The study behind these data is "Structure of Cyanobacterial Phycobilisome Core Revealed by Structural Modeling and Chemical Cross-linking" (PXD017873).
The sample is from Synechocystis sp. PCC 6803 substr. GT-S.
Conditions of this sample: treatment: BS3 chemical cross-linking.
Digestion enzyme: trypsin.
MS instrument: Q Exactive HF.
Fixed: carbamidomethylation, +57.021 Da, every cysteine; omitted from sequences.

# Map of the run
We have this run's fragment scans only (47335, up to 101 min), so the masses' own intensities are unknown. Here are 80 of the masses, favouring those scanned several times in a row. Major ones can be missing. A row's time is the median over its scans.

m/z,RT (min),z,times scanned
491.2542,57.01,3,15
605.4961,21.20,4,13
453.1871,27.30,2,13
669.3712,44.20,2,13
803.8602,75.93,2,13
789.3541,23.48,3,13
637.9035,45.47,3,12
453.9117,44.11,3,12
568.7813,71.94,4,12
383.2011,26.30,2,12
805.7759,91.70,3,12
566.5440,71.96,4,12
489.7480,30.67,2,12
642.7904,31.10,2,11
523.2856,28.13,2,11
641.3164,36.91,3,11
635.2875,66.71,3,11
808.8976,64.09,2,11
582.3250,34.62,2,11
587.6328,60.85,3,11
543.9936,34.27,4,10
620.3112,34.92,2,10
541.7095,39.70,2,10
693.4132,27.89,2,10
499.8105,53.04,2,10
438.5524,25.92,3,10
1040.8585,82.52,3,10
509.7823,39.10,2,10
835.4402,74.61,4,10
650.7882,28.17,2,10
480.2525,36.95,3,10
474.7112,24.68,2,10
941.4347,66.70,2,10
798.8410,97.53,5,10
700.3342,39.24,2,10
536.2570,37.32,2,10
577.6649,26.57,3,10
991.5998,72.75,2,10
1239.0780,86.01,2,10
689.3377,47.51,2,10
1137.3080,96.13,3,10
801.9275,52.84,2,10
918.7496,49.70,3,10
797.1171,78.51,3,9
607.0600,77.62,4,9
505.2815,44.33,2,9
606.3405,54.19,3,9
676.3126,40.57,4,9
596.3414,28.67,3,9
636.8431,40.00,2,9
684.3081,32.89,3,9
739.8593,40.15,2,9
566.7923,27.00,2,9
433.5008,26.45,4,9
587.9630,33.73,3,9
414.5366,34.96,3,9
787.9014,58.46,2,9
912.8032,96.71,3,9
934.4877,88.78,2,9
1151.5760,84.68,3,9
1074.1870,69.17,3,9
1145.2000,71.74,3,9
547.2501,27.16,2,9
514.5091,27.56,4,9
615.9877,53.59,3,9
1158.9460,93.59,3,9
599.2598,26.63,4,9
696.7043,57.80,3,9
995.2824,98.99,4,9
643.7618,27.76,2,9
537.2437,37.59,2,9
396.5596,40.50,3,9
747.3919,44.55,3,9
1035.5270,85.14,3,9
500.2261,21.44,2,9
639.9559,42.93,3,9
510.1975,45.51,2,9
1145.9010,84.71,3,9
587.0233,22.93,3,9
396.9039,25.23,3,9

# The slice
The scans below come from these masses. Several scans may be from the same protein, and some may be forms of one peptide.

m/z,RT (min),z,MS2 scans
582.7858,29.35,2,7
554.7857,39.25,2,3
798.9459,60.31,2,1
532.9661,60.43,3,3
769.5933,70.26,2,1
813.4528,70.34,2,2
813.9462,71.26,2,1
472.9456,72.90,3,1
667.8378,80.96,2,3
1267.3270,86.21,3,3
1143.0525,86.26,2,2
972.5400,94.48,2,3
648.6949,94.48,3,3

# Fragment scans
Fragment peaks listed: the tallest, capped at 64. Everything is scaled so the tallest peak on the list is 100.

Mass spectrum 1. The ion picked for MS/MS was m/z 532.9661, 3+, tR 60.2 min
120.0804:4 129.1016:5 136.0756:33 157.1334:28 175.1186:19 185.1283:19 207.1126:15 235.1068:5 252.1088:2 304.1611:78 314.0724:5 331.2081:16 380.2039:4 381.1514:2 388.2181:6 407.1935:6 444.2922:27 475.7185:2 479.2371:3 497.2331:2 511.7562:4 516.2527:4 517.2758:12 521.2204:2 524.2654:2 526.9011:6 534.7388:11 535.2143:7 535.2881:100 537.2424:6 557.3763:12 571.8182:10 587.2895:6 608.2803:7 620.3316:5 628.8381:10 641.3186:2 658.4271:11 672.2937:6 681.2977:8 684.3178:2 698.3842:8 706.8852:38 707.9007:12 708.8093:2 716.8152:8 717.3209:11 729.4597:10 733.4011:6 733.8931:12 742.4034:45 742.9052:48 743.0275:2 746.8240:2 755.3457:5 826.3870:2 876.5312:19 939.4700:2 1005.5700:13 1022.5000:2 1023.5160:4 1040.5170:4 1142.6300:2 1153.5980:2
Fragment annotation:
y1: 175.1186
y3: 331.2081
y4: 444.2922
y5: 557.3763
y6: 658.4271
y7: 729.4597
y8: 876.5312
y9: 1005.5700
y10: 1142.6300
y10++: 571.8182
y11++: 628.8381
y13++: 706.8852
y14++: 742.4034
b2: 185.1283
b9: 939.4700
b10: 1040.5170
b11: 1153.5980
y11-NH3++: 620.3316
y14-H2O++: 733.4011
y14-NH3++: 733.8931
b10-H2O: 1022.5000
b10-H2O++: 511.7562
a2: 157.1334
int NH: 252.1088
int NHE: 381.1514
F immonium: 120.0804
y14++ 13C: 742.9052
Interpretation: IAGVNHEFATILGVR
Match probability: 99%
Protein: DNA-directed RNA polymerase subunit alpha (rpoA, P73297)

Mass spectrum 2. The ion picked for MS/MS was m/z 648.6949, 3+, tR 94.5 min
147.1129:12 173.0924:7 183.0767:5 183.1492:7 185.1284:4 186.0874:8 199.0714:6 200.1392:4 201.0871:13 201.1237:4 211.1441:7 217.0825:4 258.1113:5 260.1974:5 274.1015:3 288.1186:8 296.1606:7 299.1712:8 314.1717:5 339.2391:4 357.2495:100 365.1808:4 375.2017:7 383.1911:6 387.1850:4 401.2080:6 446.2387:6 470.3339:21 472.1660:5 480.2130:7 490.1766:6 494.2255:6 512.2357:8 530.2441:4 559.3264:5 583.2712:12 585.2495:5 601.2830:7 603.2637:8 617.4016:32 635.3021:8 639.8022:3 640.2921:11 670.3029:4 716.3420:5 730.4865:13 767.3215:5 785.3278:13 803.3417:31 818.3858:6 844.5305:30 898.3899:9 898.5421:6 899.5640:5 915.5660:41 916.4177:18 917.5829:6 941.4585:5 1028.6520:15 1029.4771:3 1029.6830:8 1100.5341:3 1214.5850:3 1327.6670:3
Fragment annotation:
y1: 147.1129
y2: 260.1974
y3: 357.2495
y4: 470.3339
y5: 617.4016
y6: 730.4865
y7: 844.5305
y8: 915.5660
y9: 1028.6520
b2: 201.0871
b3: 314.1717
b5: 530.2441
b6: 601.2830
b8: 803.3417
b9: 916.4177
b12: 1214.5850
b13: 1327.6670
y3-H2O: 339.2391
y8-NH3: 898.5421
b2-H2O: 183.0767
b3-H2O: 296.1606
b4-H2O: 383.1911
b5-H2O: 512.2357
b6-H2O: 583.2712
b7-H2O: 670.3029
b8-H2O: 785.3278
a2: 173.0924
int IP-CO: 183.1492
int AL: 185.1284
int AN: 186.0874
int SE-H2O: 199.0714
int LS: 201.1237
int IP: 211.1441
int SE: 217.0825
int ASD: 274.1015
int SEA: 288.1186
int IAN: 299.1712
int NLF: 375.2017
int ASDI: 387.1850
int ANLF: 446.2387
Interpretation: EALSEASDIIANLFIPLK
Match probability: 99%
Protein: DNA-directed RNA polymerase subunit alpha (rpoA, P73297)

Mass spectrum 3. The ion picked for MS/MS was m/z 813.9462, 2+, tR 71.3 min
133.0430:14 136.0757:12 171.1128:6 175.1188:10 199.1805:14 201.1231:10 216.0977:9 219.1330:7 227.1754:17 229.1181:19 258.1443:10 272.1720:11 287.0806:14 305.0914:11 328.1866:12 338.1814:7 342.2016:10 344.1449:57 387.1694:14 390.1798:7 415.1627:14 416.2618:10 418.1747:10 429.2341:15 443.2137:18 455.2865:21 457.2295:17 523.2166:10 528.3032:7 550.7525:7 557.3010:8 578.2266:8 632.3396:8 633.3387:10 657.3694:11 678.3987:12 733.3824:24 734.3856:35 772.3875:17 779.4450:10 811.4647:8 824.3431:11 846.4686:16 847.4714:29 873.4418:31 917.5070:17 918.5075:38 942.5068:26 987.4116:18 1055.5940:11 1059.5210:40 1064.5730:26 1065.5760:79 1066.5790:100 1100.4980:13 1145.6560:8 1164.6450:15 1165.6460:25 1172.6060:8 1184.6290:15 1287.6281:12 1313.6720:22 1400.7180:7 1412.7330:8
Fragment annotation:
y1: 175.1188
y2: 272.1720
y6: 657.3694
y7: 772.3875
y8: 873.4418
y9: 1059.5210
y10: 1172.6060
y11: 1287.6281
y12: 1400.7180
b2: 227.1754
b4: 455.2865
a2: 199.1805
Interpretation: LILDIWTN[+0.9840]GSIQPR
Match probability: 98%
Protein: DNA-directed RNA polymerase subunit alpha (rpoA, P73297)

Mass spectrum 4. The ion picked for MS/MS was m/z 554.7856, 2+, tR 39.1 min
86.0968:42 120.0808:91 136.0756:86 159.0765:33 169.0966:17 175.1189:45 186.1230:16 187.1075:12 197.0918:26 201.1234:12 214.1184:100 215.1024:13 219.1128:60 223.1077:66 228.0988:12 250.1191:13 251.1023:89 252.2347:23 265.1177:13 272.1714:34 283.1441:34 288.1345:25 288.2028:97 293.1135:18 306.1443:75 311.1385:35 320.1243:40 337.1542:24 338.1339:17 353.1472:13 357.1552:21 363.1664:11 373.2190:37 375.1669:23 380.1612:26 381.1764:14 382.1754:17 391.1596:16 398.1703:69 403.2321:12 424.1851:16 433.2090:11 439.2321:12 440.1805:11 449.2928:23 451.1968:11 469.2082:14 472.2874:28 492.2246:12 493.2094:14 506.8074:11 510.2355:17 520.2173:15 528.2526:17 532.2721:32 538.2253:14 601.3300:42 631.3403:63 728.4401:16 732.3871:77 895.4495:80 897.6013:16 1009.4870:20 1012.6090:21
Fragment annotation:
y1: 175.1189
y2: 288.2028
y3: 403.2321
y4: 532.2721
y5: 631.3403
y6: 732.3871
y7: 895.4495
y8: 1009.4870
b2: 214.1184
b2-NH3: 197.0918
a2: 186.1230
L/I immonium: 86.0968
Y immonium: 136.0756
Interpretation: VNYTVEDIR
Match probability: 99%
Protein: DNA-directed RNA polymerase subunit alpha (rpoA, P73297)

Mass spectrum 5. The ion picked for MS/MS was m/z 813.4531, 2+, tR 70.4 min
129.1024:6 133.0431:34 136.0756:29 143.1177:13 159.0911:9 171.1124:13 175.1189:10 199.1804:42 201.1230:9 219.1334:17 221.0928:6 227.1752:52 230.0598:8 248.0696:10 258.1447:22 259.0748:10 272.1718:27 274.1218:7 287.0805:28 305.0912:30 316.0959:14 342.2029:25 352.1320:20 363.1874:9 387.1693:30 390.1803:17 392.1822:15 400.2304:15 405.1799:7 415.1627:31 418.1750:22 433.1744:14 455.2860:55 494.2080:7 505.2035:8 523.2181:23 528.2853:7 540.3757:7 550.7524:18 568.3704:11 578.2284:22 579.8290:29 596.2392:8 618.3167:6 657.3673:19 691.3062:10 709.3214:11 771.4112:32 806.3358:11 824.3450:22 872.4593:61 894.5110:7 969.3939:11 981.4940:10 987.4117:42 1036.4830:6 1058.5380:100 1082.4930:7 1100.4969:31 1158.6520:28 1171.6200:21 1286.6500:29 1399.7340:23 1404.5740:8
Against scan 3, the neutral mass is about 0.99 Da lighter. The peaks in common include scan 3's b2, b4, y1, y2 and y6. Moved by the same mass: scan 3's y7 to 771.4112, y8 to 872.4593, y9 to 1058.5380, y10 to 1171.6200, y11 to 1286.6500.
Fragment annotation:
y1: 175.1189
y2: 272.1718
y3: 400.2304
y6: 657.3673
y7: 771.4112
y8: 872.4593
y9: 1058.5380
y10: 1171.6200
y11: 1286.6500
y12: 1399.7340
b2: 227.1752
b4: 455.2860
b5: 568.3704
a2: 199.1804
a5: 540.3757
int GSI: 258.1447
int ILD: 342.2029
int LDIW: 528.2853
W immonium: 159.0911
Interpretation: LILDIWTNGSIQPR
Match probability: 99%
Protein: DNA-directed RNA polymerase subunit alpha (rpoA, P73297)
Probably mixed in: EM[+15.9949]GVYLDYICSGLS [z=2] - y2 219.1334, y4 363.1874, b4 433.1744, y5 523.2181, b5 596.2392, b6 709.3214, b7 824.3450, b8 987.4117, b9 1100.4969, b12 1404.5740

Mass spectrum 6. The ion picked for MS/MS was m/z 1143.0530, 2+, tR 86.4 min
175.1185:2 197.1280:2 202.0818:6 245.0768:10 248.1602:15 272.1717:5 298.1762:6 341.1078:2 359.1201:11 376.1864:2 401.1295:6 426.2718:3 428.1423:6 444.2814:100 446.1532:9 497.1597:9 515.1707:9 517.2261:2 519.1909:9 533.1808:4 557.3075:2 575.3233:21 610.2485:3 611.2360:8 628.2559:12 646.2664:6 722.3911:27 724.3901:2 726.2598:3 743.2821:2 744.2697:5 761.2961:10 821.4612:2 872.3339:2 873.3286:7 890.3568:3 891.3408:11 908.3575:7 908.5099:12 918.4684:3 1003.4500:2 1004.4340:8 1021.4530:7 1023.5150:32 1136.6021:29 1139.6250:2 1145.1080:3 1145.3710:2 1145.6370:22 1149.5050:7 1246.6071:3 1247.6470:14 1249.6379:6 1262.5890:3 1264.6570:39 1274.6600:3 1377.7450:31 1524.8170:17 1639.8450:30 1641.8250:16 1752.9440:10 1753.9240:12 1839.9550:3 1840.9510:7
Fragment annotation:
y2: 248.1602
y4: 444.2814
y5: 575.3233
y6: 722.3911
y7: 821.4612
y9: 1023.5150
y10: 1136.6021
y11: 1264.6570
y12: 1377.7450
y13: 1524.8170
y14: 1639.8450
y15: 1752.9440
y16: 1839.9550
b2: 245.0768
b3: 359.1201
b4: 446.1532
b5: 533.1808
b6: 646.2664
b7: 761.2961
b8: 908.3575
b9: 1021.4530
b10: 1149.5050
b11: 1262.5890
y4-H2O: 426.2718
y5-H2O: 557.3075
y11-NH3: 1247.6470
b3-H2O: 341.1078
b4-H2O: 428.1423
b5-H2O: 515.1707
b6-H2O: 628.2559
b7-H2O: 743.2821
b7-NH3: 744.2697
b8-H2O: 890.3568
b8-NH3: 891.3408
b9-H2O: 1003.4500
b9-NH3: 1004.4340
int PV: 197.1280
int NS: 202.0818
int PVT: 298.1762
int LDF: 376.1864
Interpretation: DENSSLDFLQIDSVFMPVTK
Match probability: 99%
Protein: DNA-directed RNA polymerase subunit alpha (rpoA, P73297)

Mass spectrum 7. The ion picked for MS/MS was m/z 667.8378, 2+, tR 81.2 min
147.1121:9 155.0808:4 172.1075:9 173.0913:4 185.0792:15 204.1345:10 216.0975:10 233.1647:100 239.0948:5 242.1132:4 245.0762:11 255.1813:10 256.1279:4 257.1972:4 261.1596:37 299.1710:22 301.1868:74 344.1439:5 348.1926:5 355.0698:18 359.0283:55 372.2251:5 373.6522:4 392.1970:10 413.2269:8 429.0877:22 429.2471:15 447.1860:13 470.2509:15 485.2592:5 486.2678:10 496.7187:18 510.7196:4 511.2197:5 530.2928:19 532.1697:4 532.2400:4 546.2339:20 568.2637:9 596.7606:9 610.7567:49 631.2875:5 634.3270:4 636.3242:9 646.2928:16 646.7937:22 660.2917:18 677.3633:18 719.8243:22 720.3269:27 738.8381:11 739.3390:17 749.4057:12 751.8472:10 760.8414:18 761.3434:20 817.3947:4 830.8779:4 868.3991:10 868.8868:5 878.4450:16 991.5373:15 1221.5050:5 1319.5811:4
Fragment annotation:
y1: 147.1121
y3: 392.1970
y5: 636.3242
y6: 749.4057
y7: 878.4450
y8: 991.5373
b2: 245.0762
b3: 344.1439
b5-H2O: 568.2637
Interpretation: EDVLEIMLNMK
Match probability: 90%
Protein: DNA-directed RNA polymerase subunit alpha (rpoA, P73297)

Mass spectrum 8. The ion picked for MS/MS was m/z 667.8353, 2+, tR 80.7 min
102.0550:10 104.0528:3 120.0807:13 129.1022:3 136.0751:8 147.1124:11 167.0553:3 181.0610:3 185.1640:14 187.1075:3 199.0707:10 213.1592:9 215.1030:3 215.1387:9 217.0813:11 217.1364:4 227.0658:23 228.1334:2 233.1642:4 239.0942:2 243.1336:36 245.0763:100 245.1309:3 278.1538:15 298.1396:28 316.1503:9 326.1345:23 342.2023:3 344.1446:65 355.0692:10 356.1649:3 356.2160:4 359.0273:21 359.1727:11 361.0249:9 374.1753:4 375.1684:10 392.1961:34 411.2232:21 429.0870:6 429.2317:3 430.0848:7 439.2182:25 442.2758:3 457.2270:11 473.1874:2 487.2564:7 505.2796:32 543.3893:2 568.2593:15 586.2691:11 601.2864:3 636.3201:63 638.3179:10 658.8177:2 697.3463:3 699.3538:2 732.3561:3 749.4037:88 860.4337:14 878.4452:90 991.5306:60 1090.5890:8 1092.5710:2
Same precursor as scan 7 and at about the same time. Recurring here: that scan's b2, b3, y1, y3, y5, y6, y7 and y8.
Fragment annotation:
y1: 147.1124
y2: 278.1538
y3: 392.1961
y4: 505.2796
y5: 636.3201
y6: 749.4037
y7: 878.4452
y8: 991.5306
y9: 1090.5890
b2: 245.0763
b3: 344.1446
b4: 457.2270
b5: 586.2691
b6: 699.3538
y1-H2O: 129.1022
y3-NH3: 375.1684
y7-H2O: 860.4337
b2-H2O: 227.0658
b3-H2O: 326.1345
b4-H2O: 439.2182
b5-H2O: 568.2593
a1: 102.0550
a2: 217.0813
a3: 316.1503
a4: 429.2317
int VL-CO: 185.1640
int DV-CO: 187.1075
int VL: 213.1592
int DV: 215.1030
int LE-CO: 215.1387
int IM-CO: 217.1364
int LN: 228.1334
int LE: 243.1336
int IM: 245.1309
int VLE: 342.2023
int EIM-H2O: 356.1649
int LEI: 356.2160
int MLN: 359.1727
int EIM: 374.1753
int LEIM: 487.2564
M immonium: 104.0528
Interpretation: EDVLEIMLNMK
Match probability: 99%
Protein: DNA-directed RNA polymerase subunit alpha (rpoA, P73297)

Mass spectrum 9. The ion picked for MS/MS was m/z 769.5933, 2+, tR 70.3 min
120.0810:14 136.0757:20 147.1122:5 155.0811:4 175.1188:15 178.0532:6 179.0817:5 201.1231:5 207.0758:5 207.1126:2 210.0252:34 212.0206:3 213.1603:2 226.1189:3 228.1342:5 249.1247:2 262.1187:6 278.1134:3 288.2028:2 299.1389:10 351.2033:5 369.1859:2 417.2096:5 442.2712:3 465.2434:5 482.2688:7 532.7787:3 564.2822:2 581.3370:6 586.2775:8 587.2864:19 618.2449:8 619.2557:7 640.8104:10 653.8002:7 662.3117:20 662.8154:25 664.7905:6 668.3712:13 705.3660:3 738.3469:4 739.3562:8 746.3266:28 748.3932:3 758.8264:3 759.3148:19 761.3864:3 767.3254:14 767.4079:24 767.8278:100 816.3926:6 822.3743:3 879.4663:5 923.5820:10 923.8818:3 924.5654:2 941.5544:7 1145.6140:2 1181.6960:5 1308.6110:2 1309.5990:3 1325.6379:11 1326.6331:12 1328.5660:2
Fragment annotation: none
Interpretation: not identified

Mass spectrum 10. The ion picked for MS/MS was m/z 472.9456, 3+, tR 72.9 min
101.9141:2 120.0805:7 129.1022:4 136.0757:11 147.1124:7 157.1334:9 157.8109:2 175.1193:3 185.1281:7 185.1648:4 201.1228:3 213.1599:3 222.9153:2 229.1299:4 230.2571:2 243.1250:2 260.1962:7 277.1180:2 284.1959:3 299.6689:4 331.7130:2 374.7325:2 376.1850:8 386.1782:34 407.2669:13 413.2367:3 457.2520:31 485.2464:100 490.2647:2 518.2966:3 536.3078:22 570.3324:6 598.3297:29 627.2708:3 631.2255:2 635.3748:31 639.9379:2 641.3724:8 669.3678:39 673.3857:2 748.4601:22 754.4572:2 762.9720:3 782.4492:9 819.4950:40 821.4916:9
Fragment annotation:
y1: 147.1124
y2: 260.1962
y3: 407.2669
y4: 536.3078
y5: 635.3748
y6: 748.4601
y6++: 374.7325
y7: 819.4950
b3: 386.1782
b4: 485.2464
b4++: 243.1250
b5: 598.3297
b5++: 299.6689
b6: 669.3678
b7: 782.4492
y1-H2O: 129.1022
y4-H2O: 518.2966
a4: 457.2520
a5: 570.3324
a6: 641.3724
a7: 754.4572
int LA-CO: 157.1334
int LA: 185.1281
int VL-CO: 185.1648
int VL: 213.1599
int EF: 277.1180
int VLA: 284.1959
int VEF: 376.1850
int ALVE: 413.2367
F immonium: 120.0805
Interpretation: RDNVLALVEFLK
Match probability: 99%
Protein: Photosystem II extrinsic protein V (psbV, Q55013)

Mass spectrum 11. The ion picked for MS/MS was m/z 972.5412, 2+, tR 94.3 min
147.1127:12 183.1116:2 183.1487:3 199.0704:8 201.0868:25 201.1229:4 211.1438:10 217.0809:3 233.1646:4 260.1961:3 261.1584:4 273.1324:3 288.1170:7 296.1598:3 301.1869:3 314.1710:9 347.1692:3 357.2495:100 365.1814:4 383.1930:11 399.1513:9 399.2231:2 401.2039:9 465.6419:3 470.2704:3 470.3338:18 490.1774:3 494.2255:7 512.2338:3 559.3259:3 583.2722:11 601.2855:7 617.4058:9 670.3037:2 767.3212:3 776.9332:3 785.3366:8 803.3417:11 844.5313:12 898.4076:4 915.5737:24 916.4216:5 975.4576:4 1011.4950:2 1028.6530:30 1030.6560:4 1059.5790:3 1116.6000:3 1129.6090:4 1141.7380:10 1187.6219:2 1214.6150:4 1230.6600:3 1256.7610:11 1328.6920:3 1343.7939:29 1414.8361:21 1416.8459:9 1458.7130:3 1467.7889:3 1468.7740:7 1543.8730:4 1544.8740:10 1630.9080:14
The same neutral mass as scan 2, at another charge and at about the same time. Recurring here: that scan's y1, y2, y3, y4, y5, y7, y8 and y9.
Fragment annotation:
y1: 147.1127
y2: 260.1961
y3: 357.2495
y4: 470.3338
y5: 617.4058
y7: 844.5313
y8: 915.5737
y9: 1028.6530
y10: 1141.7380
y11: 1256.7610
y12: 1343.7939
y13: 1414.8361
y14: 1543.8730
y15: 1630.9080
b2: 201.0868
b3: 314.1710
b4: 401.2039
b6: 601.2855
b8: 803.3417
b9: 916.4216
b3-H2O: 296.1598
b4-H2O: 383.1930
b5-H2O: 512.2338
b6-H2O: 583.2722
b7-H2O: 670.3037
b8-H2O: 785.3366
b9-H2O: 898.4076
b10-H2O: 1011.4950
int LS-H2O: 183.1116
int IP-CO: 183.1487
int SE-H2O: 199.0704
int LS: 201.1229
int IP: 211.1438
int SE: 217.0809
int LF-CO: 233.1646
int LF: 261.1584
int SEA: 288.1170
Interpretation: EALSEASDIIANLFIPLK
Match probability: 99%
Protein: DNA-directed RNA polymerase subunit alpha (rpoA, P73297)

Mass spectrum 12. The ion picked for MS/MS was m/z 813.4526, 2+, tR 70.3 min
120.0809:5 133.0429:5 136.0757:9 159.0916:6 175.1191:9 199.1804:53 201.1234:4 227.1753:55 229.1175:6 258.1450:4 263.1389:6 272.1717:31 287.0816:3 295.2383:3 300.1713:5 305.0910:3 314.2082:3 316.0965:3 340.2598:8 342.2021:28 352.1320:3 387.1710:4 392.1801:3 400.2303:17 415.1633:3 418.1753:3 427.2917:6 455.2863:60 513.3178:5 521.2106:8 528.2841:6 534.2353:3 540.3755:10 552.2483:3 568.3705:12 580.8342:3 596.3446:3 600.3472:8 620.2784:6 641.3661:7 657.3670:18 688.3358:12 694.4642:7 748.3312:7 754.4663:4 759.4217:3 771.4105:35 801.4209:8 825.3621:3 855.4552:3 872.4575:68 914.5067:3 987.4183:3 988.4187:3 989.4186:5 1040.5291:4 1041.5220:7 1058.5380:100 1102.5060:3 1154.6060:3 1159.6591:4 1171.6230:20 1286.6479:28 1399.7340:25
Same precursor as scan 5 and at about the same time. Recurring here: scan 5's y3, y6, y7, y8, y9, y10, y11 and y12.
Fragment annotation:
y1: 175.1191
y2: 272.1717
y3: 400.2303
y4: 513.3178
y5: 600.3472
y6: 657.3670
y7: 771.4105
y8: 872.4575
y9: 1058.5380
y10: 1171.6230
y11: 1286.6479
y12: 1399.7340
b2: 227.1753
b3: 340.2598
b4: 455.2863
b5: 568.3705
y9-H2O: 1040.5291
y10-NH3: 1154.6060
a2: 199.1804
a4: 427.2917
a5: 540.3755
int SI: 201.1234
int LD: 229.1175
int GSI: 258.1450
int IW: 300.1713
int ILD: 342.2021
int LDIW: 528.2841
W immonium: 159.0916
Interpretation: LILDIWTNGSIQPR
Match probability: 99%
Protein: DNA-directed RNA polymerase subunit alpha (rpoA, P73297)

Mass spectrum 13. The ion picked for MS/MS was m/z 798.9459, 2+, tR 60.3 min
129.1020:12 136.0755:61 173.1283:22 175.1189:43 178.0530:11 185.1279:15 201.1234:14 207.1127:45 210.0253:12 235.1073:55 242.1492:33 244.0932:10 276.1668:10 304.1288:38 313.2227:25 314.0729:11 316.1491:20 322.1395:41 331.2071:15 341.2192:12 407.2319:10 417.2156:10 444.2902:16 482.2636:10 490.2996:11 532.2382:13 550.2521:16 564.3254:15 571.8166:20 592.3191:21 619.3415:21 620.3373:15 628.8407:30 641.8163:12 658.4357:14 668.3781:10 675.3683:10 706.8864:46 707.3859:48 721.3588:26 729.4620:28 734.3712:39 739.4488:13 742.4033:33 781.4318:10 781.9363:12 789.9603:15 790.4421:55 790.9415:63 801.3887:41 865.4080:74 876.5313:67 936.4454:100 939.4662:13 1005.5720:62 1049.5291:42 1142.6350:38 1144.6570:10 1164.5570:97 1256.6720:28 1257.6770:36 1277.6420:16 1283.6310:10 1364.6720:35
The same neutral mass as scan 1, at another charge and at about the same time. Recurring here: that scan's y7, y8, y9, y10, y10++, y11++, y13++ and y14++.
Fragment annotation:
y1: 175.1189
y3: 331.2071
y4: 444.2902
y7: 729.4620
y8: 876.5313
y9: 1005.5720
y10: 1142.6350
y10++: 571.8166
y11: 1256.6720
y11++: 628.8407
y13++: 706.8864
y14++: 742.4033
b2: 185.1279
b3: 242.1492
b4: 341.2192
b6: 592.3191
b7: 721.3588
b9: 939.4662
a4: 313.2227
a6: 564.3254
y13++ 13C: 707.3859
y11 13C: 1257.6770
Interpretation: IAGVNHEFATILGVR
Match probability: 99%
Protein: DNA-directed RNA polymerase subunit alpha (rpoA, P73297)

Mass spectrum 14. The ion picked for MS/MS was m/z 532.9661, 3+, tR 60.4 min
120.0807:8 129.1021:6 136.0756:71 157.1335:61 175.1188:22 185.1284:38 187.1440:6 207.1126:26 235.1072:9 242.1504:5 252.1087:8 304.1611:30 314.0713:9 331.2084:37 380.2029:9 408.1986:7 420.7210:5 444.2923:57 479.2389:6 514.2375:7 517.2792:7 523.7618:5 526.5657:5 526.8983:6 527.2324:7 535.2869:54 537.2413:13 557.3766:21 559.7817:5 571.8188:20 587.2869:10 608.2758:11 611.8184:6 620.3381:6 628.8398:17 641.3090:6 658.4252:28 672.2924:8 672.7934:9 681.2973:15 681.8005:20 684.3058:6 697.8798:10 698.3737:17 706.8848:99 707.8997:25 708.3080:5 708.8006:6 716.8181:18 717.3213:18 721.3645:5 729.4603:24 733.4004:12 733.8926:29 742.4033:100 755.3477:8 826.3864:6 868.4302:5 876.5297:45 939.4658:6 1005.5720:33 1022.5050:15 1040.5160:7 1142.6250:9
The same precursor as scan 1 and at about the same time. The peaks in common include that scan's y7, y8, y9, y10, y10++, y11++, y13++ and y14++.
Fragment annotation:
y1: 175.1188
y3: 331.2084
y4: 444.2923
y5: 557.3766
y6: 658.4252
y7: 729.4603
y8: 876.5297
y9: 1005.5720
y10: 1142.6250
y10++: 571.8188
y11++: 628.8398
y13++: 706.8848
y14++: 742.4033
b2: 185.1284
b3: 242.1504
b7: 721.3645
b8: 868.4302
b9: 939.4658
b10: 1040.5160
y13-H2O++: 697.8798
y13-NH3++: 698.3737
y14-H2O++: 733.4004
y14-NH3++: 733.8926
b10-H2O: 1022.5050
a2: 157.1335
int NH: 252.1087
int GVNH: 408.1986
F immonium: 120.0807
Interpretation: IAGVNHEFATILGVR
Match probability: 99%
Protein: DNA-directed RNA polymerase subunit alpha (rpoA, P73297)

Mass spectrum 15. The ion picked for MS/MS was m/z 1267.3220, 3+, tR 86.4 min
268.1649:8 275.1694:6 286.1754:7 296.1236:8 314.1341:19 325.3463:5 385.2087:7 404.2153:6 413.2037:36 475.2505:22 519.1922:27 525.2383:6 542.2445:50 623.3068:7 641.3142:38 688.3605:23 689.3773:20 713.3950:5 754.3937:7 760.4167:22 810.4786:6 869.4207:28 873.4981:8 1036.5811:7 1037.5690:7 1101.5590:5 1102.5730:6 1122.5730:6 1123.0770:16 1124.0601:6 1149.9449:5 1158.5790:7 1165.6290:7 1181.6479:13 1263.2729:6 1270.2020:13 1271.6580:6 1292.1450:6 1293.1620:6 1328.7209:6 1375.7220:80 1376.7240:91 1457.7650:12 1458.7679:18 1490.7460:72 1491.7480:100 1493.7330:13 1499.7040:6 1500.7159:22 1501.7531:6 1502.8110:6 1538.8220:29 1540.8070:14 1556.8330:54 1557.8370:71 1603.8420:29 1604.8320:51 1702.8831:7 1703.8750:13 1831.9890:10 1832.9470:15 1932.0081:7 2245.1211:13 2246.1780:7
Fragment annotation:
y3: 275.1694
y4: 404.2153
y5: 475.2505
y7: 689.3773
y8: 760.4167
y9: 873.4981
y10: 1036.5811
y13: 1375.7220
y13++: 688.3605
y14: 1490.7460
y15: 1603.8420
y16: 1702.8831
y21++: 1122.5730
b3: 286.1754
b9: 810.4786
b13: 1181.6479
b14: 1328.7209
b15: 1457.7650
b16: 1556.8330
b3-H2O: 268.1649
b16-H2O: 1538.8220
int PSE-H2O: 296.1236
int PSE: 314.1341
int EVPS: 413.2037
int PSEVE: 542.2445
int PSEVEV: 641.3142
y13 13C: 1376.7240
b15 13C: 1458.7679
y14 13C: 1491.7480
b16 13C: 1557.8370
y15 13C: 1604.8320
y16 13C: 1703.8750
Interpretation: LTAIGPGTVTAAQFEVPSEVEVIDPNQYIATLAEGAK
Match probability: 90%
Protein: DNA-directed RNA polymerase subunit alpha (rpoA, P73297)

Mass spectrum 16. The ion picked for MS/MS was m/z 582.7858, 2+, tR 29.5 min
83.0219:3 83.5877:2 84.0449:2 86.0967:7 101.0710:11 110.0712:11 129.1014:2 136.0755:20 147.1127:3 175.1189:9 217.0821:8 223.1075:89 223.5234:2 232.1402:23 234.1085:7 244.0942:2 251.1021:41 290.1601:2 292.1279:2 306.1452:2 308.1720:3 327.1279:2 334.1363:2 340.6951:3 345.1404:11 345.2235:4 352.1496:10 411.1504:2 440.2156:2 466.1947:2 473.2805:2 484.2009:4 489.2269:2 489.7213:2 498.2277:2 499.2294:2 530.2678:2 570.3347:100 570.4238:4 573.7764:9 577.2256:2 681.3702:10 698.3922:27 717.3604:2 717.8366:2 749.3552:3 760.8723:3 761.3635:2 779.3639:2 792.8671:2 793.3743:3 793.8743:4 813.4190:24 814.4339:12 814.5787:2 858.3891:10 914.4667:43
Fragment annotation:
y1: 175.1189
y2: 232.1402
y3: 345.2235
y4: 473.2805
y5: 570.3347
y6: 698.3922
y7: 813.4190
y8: 914.4667
b2: 251.1021
b3: 352.1496
y6-NH3: 681.3702
y9-H2O++: 530.2678
b3-H2O: 334.1363
b5-H2O: 577.2256
a2: 223.1075
p-H2O++: 573.7764
int TD: 217.0821
int DQ: 244.0942
int TDQ-H2O: 327.1279
int TDQ: 345.1404
Q-NH3 immonium: 84.0449
L/I immonium: 86.0967
Q immonium: 101.0710
Y immonium: 136.0755
Interpretation: SYTDQPQIGR
Match probability: 99%
Protein: DNA-directed RNA polymerase subunit alpha (rpoA, P73297)

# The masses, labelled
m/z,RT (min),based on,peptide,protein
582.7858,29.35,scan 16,SYTDQPQIGR,rpoA
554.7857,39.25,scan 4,VNYTVEDIR,rpoA
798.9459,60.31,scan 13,IAGVNHEFATILGVR,rpoA
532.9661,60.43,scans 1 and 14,IAGVNHEFATILGVR,rpoA
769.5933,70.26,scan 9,unknown,-
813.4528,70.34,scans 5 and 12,LILDIWTNGSIQPR,rpoA
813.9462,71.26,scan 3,LILDIWTN[+0.9840]GSIQPR,rpoA
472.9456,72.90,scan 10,RDNVLALVEFLK,psbV
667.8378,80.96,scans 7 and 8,EDVLEIMLNMK,rpoA
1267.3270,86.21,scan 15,LTAIGPGTVTAAQFEVPSEVEVIDPNQYIATLAEGAK,rpoA
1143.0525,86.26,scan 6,DENSSLDFLQIDSVFMPVTK,rpoA
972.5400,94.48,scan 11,EALSEASDIIANLFIPLK,rpoA
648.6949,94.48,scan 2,EALSEASDIIANLFIPLK,rpoA

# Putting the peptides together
- Scans 1, 2, 3, 4, 5, 6, 7, 8, 11, 12, 13, 14, 15 and 16: 8 peptides of DNA-directed RNA polymerase subunit alpha (rpoA, P73297). These scans cover residues 58-83, 89-135, 156-184 and 194-225 of its 314 residues.